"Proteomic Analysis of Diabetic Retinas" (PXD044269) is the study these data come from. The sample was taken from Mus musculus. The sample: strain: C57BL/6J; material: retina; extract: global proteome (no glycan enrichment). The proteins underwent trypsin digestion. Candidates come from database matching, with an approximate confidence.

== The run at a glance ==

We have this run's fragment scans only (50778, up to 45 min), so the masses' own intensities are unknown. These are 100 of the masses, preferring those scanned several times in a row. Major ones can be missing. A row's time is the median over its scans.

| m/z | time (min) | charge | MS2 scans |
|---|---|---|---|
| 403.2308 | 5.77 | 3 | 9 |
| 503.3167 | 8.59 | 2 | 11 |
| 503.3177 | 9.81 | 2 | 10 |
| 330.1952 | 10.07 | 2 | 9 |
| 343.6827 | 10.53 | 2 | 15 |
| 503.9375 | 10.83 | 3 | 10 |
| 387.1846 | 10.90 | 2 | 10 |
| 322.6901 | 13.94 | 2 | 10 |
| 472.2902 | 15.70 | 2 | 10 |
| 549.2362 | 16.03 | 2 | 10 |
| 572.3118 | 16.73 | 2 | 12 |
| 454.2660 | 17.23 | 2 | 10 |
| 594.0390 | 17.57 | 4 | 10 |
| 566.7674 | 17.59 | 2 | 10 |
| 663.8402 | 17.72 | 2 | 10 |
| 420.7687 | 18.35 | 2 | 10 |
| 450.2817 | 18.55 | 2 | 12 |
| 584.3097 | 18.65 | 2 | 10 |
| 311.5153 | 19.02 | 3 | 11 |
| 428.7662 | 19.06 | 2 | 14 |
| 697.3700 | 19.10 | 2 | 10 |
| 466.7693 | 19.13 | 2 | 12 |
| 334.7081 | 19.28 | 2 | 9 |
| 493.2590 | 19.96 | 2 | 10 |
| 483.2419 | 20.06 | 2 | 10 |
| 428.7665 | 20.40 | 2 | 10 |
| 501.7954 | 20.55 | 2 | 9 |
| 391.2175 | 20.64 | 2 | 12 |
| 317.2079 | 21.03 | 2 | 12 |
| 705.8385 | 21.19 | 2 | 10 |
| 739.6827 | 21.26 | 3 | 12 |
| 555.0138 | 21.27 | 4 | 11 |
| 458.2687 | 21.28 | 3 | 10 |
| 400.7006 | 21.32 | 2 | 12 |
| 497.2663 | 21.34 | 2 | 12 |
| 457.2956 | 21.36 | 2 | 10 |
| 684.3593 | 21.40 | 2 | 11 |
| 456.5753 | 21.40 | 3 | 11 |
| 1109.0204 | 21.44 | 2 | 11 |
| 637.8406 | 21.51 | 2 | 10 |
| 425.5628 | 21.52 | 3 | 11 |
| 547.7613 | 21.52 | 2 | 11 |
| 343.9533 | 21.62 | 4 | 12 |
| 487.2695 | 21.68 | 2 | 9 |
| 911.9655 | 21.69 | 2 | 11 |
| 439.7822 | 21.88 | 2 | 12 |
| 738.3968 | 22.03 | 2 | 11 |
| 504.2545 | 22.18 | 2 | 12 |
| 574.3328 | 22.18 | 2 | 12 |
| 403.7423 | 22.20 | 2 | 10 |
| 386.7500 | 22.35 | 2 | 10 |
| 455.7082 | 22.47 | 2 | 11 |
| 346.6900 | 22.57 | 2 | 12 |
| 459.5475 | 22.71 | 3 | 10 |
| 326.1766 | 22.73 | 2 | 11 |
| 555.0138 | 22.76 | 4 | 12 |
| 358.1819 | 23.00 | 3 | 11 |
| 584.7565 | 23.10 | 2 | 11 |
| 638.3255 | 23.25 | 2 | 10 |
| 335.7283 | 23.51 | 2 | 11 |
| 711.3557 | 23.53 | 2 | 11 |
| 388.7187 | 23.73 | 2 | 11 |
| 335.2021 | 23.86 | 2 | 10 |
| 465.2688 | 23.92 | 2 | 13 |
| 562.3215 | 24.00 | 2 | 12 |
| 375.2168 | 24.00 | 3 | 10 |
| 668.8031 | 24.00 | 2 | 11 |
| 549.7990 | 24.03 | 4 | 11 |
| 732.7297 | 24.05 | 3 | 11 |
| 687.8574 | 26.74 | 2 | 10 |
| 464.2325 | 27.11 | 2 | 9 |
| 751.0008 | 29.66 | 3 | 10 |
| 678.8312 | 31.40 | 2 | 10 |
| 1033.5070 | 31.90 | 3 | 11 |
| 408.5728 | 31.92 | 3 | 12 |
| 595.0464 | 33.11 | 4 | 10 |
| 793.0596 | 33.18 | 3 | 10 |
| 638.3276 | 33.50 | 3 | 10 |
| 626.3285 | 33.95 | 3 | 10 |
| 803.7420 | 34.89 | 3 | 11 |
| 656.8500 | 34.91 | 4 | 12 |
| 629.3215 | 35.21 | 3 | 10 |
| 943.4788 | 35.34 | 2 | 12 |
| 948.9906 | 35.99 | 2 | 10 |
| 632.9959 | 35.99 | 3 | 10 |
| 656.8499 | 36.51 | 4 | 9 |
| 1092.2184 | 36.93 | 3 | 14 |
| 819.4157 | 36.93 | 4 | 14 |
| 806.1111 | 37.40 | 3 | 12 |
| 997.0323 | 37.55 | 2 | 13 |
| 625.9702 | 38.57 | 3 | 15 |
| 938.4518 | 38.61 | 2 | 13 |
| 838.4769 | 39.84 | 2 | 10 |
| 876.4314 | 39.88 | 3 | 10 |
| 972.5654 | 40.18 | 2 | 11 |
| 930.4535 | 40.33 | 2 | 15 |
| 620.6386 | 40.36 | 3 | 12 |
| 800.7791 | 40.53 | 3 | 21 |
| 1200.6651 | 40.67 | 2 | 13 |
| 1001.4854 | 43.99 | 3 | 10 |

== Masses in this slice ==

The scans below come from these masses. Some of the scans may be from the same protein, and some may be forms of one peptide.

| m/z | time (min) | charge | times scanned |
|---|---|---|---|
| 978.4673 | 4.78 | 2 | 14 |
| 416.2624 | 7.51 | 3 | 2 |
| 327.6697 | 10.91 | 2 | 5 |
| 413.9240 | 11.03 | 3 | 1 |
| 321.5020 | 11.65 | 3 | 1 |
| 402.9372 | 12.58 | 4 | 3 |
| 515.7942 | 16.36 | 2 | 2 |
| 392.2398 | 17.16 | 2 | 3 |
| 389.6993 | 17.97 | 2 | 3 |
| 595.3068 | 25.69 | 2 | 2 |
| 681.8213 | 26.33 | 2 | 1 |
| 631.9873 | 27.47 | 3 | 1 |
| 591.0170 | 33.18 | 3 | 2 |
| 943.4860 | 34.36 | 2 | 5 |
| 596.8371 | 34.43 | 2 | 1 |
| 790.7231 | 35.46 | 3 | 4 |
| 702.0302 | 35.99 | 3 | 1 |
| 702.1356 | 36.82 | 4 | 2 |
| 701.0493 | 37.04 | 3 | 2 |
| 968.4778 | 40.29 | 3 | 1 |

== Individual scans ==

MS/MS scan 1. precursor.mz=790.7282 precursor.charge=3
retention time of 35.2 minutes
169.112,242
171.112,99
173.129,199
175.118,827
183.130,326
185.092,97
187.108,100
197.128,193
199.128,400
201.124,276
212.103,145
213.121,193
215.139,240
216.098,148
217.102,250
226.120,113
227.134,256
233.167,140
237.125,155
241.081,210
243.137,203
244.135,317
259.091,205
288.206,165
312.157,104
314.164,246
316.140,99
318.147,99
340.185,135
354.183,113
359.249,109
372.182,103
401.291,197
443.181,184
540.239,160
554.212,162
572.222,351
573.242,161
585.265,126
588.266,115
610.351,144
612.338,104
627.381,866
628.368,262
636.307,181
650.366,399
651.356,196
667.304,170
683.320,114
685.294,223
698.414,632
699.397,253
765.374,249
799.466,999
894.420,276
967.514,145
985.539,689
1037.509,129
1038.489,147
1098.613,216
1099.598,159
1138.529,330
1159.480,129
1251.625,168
Labelled peaks:
ion	m/z
a2	173.129
y1	175.118
b2	201.124
y2	288.206
b3-H2O	312.157
internal PEL	340.185
y3	401.291
internal PSEEE	572.222
y5-NH3	610.351
y5	627.381
b6-H2O	667.304
b6	685.294
y6	698.414
y7	799.466
y8	985.539
y9	1098.613
b10	1159.480
Top candidate: LSEEEPSEEELLWTAPELLR - 0.99
From: Retinal guanylyl cyclase 2 (Gucy2f, Q5SDA5)

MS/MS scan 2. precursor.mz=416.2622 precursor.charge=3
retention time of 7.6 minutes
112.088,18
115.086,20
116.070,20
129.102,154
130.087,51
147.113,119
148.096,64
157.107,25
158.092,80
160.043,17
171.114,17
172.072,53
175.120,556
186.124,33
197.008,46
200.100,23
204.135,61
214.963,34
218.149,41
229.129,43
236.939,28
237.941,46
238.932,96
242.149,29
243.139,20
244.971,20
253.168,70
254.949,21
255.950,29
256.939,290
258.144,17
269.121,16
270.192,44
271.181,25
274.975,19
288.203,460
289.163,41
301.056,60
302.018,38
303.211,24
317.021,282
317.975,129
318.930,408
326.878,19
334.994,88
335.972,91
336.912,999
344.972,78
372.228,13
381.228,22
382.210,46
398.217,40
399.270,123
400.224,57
Labelled peaks: no ion series assigned
Top candidate: no confident match

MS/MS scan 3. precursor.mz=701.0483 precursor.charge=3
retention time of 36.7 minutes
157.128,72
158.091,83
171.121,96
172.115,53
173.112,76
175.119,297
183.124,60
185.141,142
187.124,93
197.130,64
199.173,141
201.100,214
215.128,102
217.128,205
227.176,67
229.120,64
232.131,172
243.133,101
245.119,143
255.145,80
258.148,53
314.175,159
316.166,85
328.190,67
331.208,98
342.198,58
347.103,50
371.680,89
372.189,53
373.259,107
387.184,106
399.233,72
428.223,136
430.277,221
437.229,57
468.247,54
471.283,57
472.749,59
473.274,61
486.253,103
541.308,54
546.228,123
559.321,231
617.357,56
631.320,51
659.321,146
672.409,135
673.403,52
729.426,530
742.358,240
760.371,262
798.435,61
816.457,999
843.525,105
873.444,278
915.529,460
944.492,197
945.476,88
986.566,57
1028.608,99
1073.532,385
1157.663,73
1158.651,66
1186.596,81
Labelled peaks:
ion	m/z
y1-NH3	158.091
y1	175.119
internal DI	229.120
internal EL	243.133
y6-NH3++	328.190
y3	331.208
internal C[Carbamidomethyl]AD	347.103
b7-H2O++	371.680
internal SGLE	387.184
b8-H2O++	428.223
y4	430.277
b8++	437.229
b9++	472.749
y5-H2O	541.308
b5	546.228
y5	559.321
a6	631.320
b6	659.321
y6	672.409
y7	729.426
b7-H2O	742.358
b7	760.371
y8-H2O	798.435
y8	816.457
b8	873.444
y9	915.529
b9	944.492
y10	1028.608
b10	1073.532
y11	1157.663
b11	1186.596
Top candidate: KAC[Carbamidomethyl]ADITLAELVSGLEVVGR - 0.99
From: Guanine nucleotide-binding protein G(I)/G(S)/G(T) subunit beta-3 (Gnb3, Q61011)

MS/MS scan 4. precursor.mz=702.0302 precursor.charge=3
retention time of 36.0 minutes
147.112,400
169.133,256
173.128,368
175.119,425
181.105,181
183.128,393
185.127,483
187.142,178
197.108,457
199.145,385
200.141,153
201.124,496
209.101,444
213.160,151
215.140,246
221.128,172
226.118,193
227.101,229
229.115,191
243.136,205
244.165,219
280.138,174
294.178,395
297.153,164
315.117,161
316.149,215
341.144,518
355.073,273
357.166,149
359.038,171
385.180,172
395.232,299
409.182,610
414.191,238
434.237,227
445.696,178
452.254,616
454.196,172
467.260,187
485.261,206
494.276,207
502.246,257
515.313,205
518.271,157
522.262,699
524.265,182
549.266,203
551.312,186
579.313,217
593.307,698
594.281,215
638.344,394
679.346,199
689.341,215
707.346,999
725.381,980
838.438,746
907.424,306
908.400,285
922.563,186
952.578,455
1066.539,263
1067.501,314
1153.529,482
Labelled peaks:
ion	m/z
y1	147.112
internal SL-CO	173.128
a2	181.105
internal IA	185.127
internal SL	201.124
b2	209.101
internal LD	229.115
b3	280.138
y2	294.178
b6++	297.153
internal SLD	316.149
y3	395.232
b4	409.182
y4-H2O	434.237
y4	452.254
b9-H2O++	454.196
b5	522.262
y5	551.312
b6	593.307
y6	638.344
a7	679.346
b7-H2O	689.341
b7	707.346
y7	725.381
b9-H2O	907.424
b9-NH3	908.400
b11	1153.529
Top candidate: HAAEIANMSLDILSSVGTFK - 0.99
From: Retinal guanylyl cyclase 2 (Gucy2f, Q5SDA5)

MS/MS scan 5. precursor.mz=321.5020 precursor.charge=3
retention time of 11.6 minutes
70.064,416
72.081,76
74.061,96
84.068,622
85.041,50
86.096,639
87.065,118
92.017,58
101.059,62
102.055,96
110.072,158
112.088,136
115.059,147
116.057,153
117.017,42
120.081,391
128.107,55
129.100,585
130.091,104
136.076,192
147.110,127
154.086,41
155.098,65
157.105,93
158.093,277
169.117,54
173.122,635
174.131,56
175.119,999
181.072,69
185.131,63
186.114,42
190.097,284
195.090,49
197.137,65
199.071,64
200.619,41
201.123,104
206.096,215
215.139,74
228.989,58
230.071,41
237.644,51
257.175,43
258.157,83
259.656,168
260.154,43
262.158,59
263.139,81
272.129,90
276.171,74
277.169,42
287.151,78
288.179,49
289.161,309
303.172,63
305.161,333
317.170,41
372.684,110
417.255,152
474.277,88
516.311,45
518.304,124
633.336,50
Labelled peaks:
ion	m/z
imm T	74.061
imm L/I	86.096
imm E	102.055
imm R-NH3	112.088
y1-NH3	158.093
y1	175.119
y3-NH3++	200.619
b2	201.123
y4++	259.656
y2	289.161
y5++	317.170
y6-H2O++	372.684
y3	417.255
y4	518.304
y5	633.336
Top candidate: SLEDTKNR - 0.99
From: Keratin, type I cytoskeletal 9 (KRT9, P35527, Homo sapiens) (or a close relative), a common contaminant

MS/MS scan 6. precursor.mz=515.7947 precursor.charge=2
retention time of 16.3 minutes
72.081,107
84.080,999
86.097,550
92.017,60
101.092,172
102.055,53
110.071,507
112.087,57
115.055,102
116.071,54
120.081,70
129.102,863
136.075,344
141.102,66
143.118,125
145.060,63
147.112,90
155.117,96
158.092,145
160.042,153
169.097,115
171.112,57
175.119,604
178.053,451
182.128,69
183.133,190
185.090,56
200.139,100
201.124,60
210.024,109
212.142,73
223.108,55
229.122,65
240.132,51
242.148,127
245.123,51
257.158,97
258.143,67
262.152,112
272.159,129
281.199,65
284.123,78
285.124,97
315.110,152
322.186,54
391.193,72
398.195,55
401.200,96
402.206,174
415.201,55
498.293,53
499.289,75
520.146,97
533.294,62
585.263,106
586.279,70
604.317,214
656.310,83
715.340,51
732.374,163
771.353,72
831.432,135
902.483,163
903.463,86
Labelled peaks:
ion	m/z
imm V	72.081
imm K-NH3	84.080
imm R-NH3	112.087
y1-NH3	158.092
y1	175.119
b2-H2O	182.128
b2	200.139
y4-H2O++	258.143
b3-H2O	281.199
y3-NH3	415.201
b5	498.293
y5	604.317
y6-NH3	715.340
y6	732.374
y7	831.432
y8	902.483
Top candidate: KAVQATWAR - 0.99
From: Cytoglobin (Cygb, Q9CX80)

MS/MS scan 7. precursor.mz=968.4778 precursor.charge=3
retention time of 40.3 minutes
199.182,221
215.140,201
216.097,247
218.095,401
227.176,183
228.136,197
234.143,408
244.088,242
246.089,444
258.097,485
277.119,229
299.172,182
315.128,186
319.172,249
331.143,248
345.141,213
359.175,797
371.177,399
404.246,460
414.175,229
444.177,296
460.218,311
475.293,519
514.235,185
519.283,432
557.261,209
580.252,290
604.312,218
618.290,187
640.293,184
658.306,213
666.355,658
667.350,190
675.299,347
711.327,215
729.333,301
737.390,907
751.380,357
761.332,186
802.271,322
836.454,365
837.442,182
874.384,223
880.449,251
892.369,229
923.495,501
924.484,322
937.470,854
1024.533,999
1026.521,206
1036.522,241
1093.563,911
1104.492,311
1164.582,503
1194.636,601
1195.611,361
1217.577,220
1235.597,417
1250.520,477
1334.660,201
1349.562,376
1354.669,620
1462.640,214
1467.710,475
Labelled peaks:
ion	m/z
b3	315.128
y3	319.172
internal IC[Carbamidomethyl]G	331.143
internal SQE	345.141
b4	444.177
y5	519.283
b5	557.261
b6-H2O	640.293
b6	658.306
y6	666.355
b7-H2O	711.327
b7	729.333
y7	737.390
y8	836.454
b8-H2O	874.384
y9	923.495
y10	1024.533
y12	1194.636
y13	1354.669
Top candidate: ADQELTAYSQESIIC[Carbamidomethyl]GITSVAFSLSGR - 0.99
From: Guanine nucleotide-binding protein G(I)/G(S)/G(T) subunit beta-3 (Gnb3, Q61011)

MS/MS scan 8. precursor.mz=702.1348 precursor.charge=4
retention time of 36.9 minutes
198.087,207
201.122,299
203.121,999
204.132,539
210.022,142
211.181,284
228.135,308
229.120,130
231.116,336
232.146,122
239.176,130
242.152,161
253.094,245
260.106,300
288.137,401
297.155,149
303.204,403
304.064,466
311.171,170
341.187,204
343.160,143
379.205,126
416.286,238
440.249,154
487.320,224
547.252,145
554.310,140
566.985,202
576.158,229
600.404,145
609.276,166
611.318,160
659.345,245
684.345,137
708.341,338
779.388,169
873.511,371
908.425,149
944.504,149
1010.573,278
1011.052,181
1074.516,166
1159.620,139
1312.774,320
Labelled peaks:
ion	m/z
a2	203.121
y2	204.132
b2	231.116
internal MGA	260.106
b3	288.137
y3	303.204
internal VEN	343.160
y4	416.286
internal PDKV	440.249
y5	487.320
y6	600.404
y19++	1010.573
y13	1312.774
Top candidate: VMGALNTVVENLHDPDKVSSVLALVGK - 0.90
From: Cytoglobin (Cygb, Q9CX80)

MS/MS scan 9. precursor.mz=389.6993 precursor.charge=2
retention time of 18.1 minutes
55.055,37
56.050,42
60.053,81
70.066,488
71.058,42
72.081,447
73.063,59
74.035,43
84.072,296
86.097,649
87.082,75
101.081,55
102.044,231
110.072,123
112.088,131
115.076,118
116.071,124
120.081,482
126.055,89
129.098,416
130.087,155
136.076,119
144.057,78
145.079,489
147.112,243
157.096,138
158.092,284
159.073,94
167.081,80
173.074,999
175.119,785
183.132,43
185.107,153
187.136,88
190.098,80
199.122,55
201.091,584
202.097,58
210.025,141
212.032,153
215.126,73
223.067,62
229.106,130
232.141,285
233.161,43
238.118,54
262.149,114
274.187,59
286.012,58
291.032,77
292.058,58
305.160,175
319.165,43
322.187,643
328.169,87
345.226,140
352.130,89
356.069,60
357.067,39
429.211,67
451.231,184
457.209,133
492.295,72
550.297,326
Labelled peaks: no ion series assigned
Top candidate: no peptide assigned

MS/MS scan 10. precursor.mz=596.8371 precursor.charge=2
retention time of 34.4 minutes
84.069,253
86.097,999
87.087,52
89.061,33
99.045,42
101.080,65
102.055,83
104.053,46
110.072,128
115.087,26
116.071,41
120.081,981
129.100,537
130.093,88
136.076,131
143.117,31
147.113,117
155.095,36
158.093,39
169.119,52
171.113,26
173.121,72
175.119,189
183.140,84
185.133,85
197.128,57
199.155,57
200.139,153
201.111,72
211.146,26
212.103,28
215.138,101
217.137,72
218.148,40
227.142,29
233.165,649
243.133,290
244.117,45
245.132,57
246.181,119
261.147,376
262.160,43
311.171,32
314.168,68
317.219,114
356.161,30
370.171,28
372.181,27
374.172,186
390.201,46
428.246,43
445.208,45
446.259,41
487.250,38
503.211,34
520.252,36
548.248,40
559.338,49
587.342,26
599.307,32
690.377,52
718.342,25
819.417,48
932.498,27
Labelled peaks:
ion	m/z
imm L/I	86.097
imm M	104.053
imm F	120.081
internal LE-CO	215.138
a2	233.165
internal LE	243.133
y2	246.181
internal LEA	314.168
y3	317.219
internal LEM-H2O	356.161
internal LEM	374.172
y4-H2O	428.246
internal MLEA	445.208
y4	446.259
internal LEML	487.250
internal EMLE	503.211
y5	559.338
y6	690.377
y7	819.417
y8	932.498
Top candidate: LFLEMLEAKV - 0.99
From: Steroid hormone receptor ERR2 (Esrrb, Q61539) (or a close relative)

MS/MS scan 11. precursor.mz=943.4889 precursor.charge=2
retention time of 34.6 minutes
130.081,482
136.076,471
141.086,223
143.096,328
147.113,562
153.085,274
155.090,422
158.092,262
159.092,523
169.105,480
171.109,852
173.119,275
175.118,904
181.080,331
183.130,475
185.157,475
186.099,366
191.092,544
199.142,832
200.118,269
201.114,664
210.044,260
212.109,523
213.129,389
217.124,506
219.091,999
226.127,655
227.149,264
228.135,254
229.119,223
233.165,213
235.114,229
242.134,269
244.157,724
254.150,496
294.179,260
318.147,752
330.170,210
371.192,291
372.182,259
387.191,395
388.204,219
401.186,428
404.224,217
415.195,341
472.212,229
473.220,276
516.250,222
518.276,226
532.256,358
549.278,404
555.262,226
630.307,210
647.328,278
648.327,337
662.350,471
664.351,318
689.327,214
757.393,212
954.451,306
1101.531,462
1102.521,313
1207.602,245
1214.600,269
Labelled peaks: no ion series assigned
Top candidate: unidentified

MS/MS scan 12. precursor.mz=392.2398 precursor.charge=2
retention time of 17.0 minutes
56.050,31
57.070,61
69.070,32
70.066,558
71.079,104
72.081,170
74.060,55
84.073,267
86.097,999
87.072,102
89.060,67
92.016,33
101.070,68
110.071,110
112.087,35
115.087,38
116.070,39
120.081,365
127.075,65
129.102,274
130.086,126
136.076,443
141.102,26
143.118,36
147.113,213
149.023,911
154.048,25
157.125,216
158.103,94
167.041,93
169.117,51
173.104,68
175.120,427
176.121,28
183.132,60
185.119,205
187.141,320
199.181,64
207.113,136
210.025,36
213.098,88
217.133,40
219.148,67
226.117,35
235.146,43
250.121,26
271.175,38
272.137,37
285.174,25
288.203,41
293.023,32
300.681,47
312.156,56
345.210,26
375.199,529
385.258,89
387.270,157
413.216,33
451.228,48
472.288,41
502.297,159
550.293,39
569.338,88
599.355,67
Labelled peaks:
ion	m/z
imm P	70.066
a1	74.060
imm L/I	86.097
imm R-NH3	112.087
y1	175.120
a2	187.141
y2-NH3	271.175
y5++	285.174
y2	288.203
y3	385.258
y4	472.288
y5	569.338
Top candidate: TLPSPIR - 0.85
From: Retinal guanylyl cyclase 2 (Gucy2f, Q5SDA5)

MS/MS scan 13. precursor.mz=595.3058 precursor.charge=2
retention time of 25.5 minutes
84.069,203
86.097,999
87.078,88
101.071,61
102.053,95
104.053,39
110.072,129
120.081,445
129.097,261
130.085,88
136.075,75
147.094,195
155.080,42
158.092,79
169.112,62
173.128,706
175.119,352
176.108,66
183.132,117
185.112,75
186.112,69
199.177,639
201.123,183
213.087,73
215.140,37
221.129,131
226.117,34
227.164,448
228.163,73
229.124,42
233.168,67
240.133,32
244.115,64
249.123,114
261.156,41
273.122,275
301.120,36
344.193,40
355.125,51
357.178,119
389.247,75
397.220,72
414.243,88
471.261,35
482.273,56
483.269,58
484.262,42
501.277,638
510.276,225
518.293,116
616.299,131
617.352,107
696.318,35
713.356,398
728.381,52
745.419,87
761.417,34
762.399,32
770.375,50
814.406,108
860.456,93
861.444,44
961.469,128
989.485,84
Labelled peaks:
ion	m/z
imm L/I	86.097
imm Q	101.071
y1-NH3	158.092
a2	173.128
y1	175.119
b2	201.123
internal QVE	357.178
y3	389.247
y4	518.293
y5	617.352
y6-NH3	728.381
y6	745.419
y7	860.456
y8	989.485
Top candidate: SLEDQVETLR - 0.99
From: Glucosidase 2 subunit beta (Prkcsh, O08795)
Probably mixed in: ILFTPDSPAAR (2+), giving y4 414.243, y5 501.277, y6 616.299, y7 713.356, y8 814.406, y9 961.469

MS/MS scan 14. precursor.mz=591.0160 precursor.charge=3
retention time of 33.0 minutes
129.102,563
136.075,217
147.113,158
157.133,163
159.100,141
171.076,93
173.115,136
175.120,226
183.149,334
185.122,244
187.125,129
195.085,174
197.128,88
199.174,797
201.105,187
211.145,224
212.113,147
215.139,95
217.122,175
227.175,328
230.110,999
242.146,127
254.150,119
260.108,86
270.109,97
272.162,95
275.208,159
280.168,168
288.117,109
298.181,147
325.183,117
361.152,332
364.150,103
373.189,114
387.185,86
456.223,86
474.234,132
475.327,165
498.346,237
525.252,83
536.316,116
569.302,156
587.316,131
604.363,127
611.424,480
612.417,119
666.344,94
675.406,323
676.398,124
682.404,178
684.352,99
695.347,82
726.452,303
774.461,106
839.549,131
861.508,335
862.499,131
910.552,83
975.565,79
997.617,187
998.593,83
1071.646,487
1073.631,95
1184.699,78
Labelled peaks:
ion	m/z
y1-H2O	129.102
y1	147.113
b2	227.175
internal AES-H2O	270.109
y2	275.208
internal AES	288.117
internal TQM	361.152
internal QML	373.189
internal SVAE	387.185
y4	475.327
y10++	536.316
b5-H2O	569.302
b5	587.316
y5	604.363
y6	675.406
b6-H2O	682.404
y7	774.461
y8	861.508
b8	910.552
y10	1071.646
Top candidate: LLTQMLPLSVAESLKK - 0.99
From: Retinal guanylyl cyclase 2 (Gucy2f, Q5SDA5)

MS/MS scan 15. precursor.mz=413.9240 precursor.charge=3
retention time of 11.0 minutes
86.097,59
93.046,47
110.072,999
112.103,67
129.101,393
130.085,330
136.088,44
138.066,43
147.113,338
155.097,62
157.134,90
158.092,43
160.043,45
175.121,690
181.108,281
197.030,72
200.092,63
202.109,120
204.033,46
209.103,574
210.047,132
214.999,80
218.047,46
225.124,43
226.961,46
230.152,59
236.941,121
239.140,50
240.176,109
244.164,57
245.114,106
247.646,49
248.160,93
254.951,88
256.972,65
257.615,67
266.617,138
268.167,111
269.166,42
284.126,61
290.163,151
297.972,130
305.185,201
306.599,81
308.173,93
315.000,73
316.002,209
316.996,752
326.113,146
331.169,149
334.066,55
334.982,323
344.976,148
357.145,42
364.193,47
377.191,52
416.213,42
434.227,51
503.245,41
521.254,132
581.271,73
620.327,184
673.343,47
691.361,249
Labelled peaks: no ion series assigned
Top candidate: not identified

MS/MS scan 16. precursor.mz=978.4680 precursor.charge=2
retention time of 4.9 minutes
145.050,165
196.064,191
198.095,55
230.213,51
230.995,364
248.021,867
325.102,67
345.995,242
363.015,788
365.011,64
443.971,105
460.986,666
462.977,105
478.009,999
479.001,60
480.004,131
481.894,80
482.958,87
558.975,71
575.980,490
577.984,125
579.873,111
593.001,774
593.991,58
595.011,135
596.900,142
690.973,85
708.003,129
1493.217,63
Labelled peaks: no ion series assigned
Top candidate: no reliable match

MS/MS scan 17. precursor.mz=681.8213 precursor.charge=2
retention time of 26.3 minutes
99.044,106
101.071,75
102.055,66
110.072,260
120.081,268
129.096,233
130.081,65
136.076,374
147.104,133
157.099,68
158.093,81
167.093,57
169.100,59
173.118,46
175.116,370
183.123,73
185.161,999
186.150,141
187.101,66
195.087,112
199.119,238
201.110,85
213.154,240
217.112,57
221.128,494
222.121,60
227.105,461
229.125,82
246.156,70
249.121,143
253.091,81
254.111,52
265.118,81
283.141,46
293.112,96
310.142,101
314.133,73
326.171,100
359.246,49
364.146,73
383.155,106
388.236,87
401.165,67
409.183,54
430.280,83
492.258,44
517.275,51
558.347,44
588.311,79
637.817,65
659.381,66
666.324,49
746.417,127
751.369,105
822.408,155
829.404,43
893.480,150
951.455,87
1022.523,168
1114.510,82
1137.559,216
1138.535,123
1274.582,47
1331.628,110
Labelled peaks:
ion	m/z
imm E	102.055
imm F	120.081
imm Y	136.076
y1-NH3	158.093
y1	175.116
a2	221.128
y2	246.156
b2	249.121
y4	388.236
y5	517.275
y6	588.311
y7	751.369
y8	822.408
y9	951.455
y10	1114.510
Top candidate: TFYEAYAEAAAR - 0.99
From: Retinal guanylyl cyclase 2 (Gucy2f, Q5SDA5)
Probably mixed in: LVSSPEVGHDEFSTQALAR (3+), giving y6 659.381, y7 746.417, y8 893.480, y9 1022.523, y12 1331.628

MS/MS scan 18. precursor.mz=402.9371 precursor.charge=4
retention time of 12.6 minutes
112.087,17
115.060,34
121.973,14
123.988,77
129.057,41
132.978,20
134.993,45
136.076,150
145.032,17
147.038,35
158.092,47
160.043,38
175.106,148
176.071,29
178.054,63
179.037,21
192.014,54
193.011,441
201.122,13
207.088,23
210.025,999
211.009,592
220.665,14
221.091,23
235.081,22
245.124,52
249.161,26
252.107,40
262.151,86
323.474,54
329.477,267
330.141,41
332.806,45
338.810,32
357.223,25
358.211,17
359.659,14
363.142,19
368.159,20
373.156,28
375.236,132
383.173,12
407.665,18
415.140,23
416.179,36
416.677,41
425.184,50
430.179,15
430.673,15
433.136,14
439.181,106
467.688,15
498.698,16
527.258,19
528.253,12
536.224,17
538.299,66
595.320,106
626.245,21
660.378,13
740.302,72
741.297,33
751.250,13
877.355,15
Labelled peaks:
ion	m/z
imm R-NH3	112.087
imm Y	136.076
y1-NH3	158.092
y2-NH3	245.124
y2	262.151
y3-H2O	357.223
y3-NH3	358.211
y3	375.236
b9++	536.224
y4	538.299
Top candidate: MSC[Carbamidomethyl]RQFSSSYLSR - 0.90
From: Keratin, type I cytoskeletal 9 (KRT9, P35527, Homo sapiens) (or a close relative), a common contaminant

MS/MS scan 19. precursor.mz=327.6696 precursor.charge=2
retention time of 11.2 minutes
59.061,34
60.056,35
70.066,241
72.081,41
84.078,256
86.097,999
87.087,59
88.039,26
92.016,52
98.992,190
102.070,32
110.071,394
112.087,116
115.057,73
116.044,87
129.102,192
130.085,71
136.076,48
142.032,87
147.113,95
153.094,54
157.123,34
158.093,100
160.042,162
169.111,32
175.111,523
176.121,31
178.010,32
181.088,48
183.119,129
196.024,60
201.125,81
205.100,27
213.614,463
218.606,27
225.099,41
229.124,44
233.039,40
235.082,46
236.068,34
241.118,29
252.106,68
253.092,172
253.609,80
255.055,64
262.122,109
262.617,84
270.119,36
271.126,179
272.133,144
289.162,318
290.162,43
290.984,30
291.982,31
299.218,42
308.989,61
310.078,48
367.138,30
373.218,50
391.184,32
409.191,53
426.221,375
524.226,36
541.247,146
Labelled peaks:
ion	m/z
imm P	70.066
imm R-NH3	112.087
y1-NH3	158.093
y2-NH3	272.133
y2	289.162
Top candidate: GPPGGNR - 0.60
From: Heterogeneous nuclear ribonucleoprotein U-like protein 1 (Hnrnpul1, Q8VDM6), if the peptide is right

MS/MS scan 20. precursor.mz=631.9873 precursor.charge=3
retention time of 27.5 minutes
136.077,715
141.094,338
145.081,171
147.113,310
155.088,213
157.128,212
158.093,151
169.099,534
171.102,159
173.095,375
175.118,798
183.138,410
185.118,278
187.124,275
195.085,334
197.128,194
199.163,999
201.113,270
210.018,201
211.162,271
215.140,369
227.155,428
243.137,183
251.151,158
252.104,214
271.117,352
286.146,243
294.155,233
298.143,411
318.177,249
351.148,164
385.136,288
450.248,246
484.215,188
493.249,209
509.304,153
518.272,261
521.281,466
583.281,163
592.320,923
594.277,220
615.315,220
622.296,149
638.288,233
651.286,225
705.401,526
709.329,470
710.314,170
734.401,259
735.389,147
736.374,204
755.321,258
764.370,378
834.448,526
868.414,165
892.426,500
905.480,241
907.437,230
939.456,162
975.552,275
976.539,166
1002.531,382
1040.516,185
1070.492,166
Labelled peaks:
ion	m/z
y1-NH3	158.093
y1	175.118
y2-NH3	286.146
internal VGH	294.155
y3	450.248
y4	521.281
y5	592.320
b7	651.286
y6	705.401
a8	736.374
b8	764.370
y7	834.448
b9	892.426
y8	905.480
y9	1002.531
Top candidate: DGQVGHGLQPAEIAAFQR - 0.90
From: Retinal guanylyl cyclase 2 (Gucy2f, Q5SDA5)

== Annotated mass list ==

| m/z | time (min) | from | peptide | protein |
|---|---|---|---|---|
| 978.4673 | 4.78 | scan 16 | unknown | - |
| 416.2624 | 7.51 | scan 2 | unknown | - |
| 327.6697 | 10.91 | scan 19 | GPPGGNR (uncertain) | Hnrnpul1, if the peptide is right |
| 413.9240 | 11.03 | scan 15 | unknown | - |
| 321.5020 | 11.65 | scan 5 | SLEDTKNR | KRT9 of Homo sapiens (or a close relative), a contaminant |
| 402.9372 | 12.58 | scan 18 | MSC[Carbamidomethyl]RQFSSSYLSR | KRT9 of Homo sapiens (or a close relative), a contaminant |
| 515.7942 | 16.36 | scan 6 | KAVQATWAR | Cygb |
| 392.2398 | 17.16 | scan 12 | TLPSPIR | Gucy2f |
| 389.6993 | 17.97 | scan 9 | unknown | - |
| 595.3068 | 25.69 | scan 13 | SLEDQVETLR | Prkcsh |
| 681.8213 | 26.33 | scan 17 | TFYEAYAEAAAR | Gucy2f |
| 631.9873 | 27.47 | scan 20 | DGQVGHGLQPAEIAAFQR | Gucy2f |
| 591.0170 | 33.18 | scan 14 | LLTQMLPLSVAESLKK | Gucy2f |
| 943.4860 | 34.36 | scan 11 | unknown | - |
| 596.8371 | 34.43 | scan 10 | LFLEMLEAKV | Esrrb (or a close relative) |
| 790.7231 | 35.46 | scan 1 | LSEEEPSEEELLWTAPELLR | Gucy2f |
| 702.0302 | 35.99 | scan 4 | HAAEIANMSLDILSSVGTFK | Gucy2f |
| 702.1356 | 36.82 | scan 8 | VMGALNTVVENLHDPDKVSSVLALVGK | Cygb |
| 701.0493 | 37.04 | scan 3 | KAC[Carbamidomethyl]ADITLAELVSGLEVVGR | Gnb3 |
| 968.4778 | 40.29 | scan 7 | ADQELTAYSQESIIC[Carbamidomethyl]GITSVAFSLSGR | Gnb3 |

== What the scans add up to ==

- Scans 1, 4, 12, 14, 17 and 20: 6 peptides of Retinal guanylyl cyclase 2 (Gucy2f, Q5SDA5). These scans cover residues 168-174, 322-333, 700-719, 856-871, 949-968 and 1079-1096 of its 1108 residues.
- Scans 3 and 7: 2 peptides of Guanine nucleotide-binding protein G(I)/G(S)/G(T) subunit beta-3 (Gnb3, Q61011). These scans cover residues 23-42 and 257-283 of its 340 residues.
- Scans 5 and 18: 2 peptides of Keratin, type I cytoskeletal 9 (KRT9, P35527, Homo sapiens), a common contaminant. These scans cover residues 1-13 and 397-404 of its 623 residues.
- Scans 6 and 8: 2 peptides of Cytoglobin (Cygb, Q9CX80). These scans cover residues 25-33 and 85-111 of its 190 residues.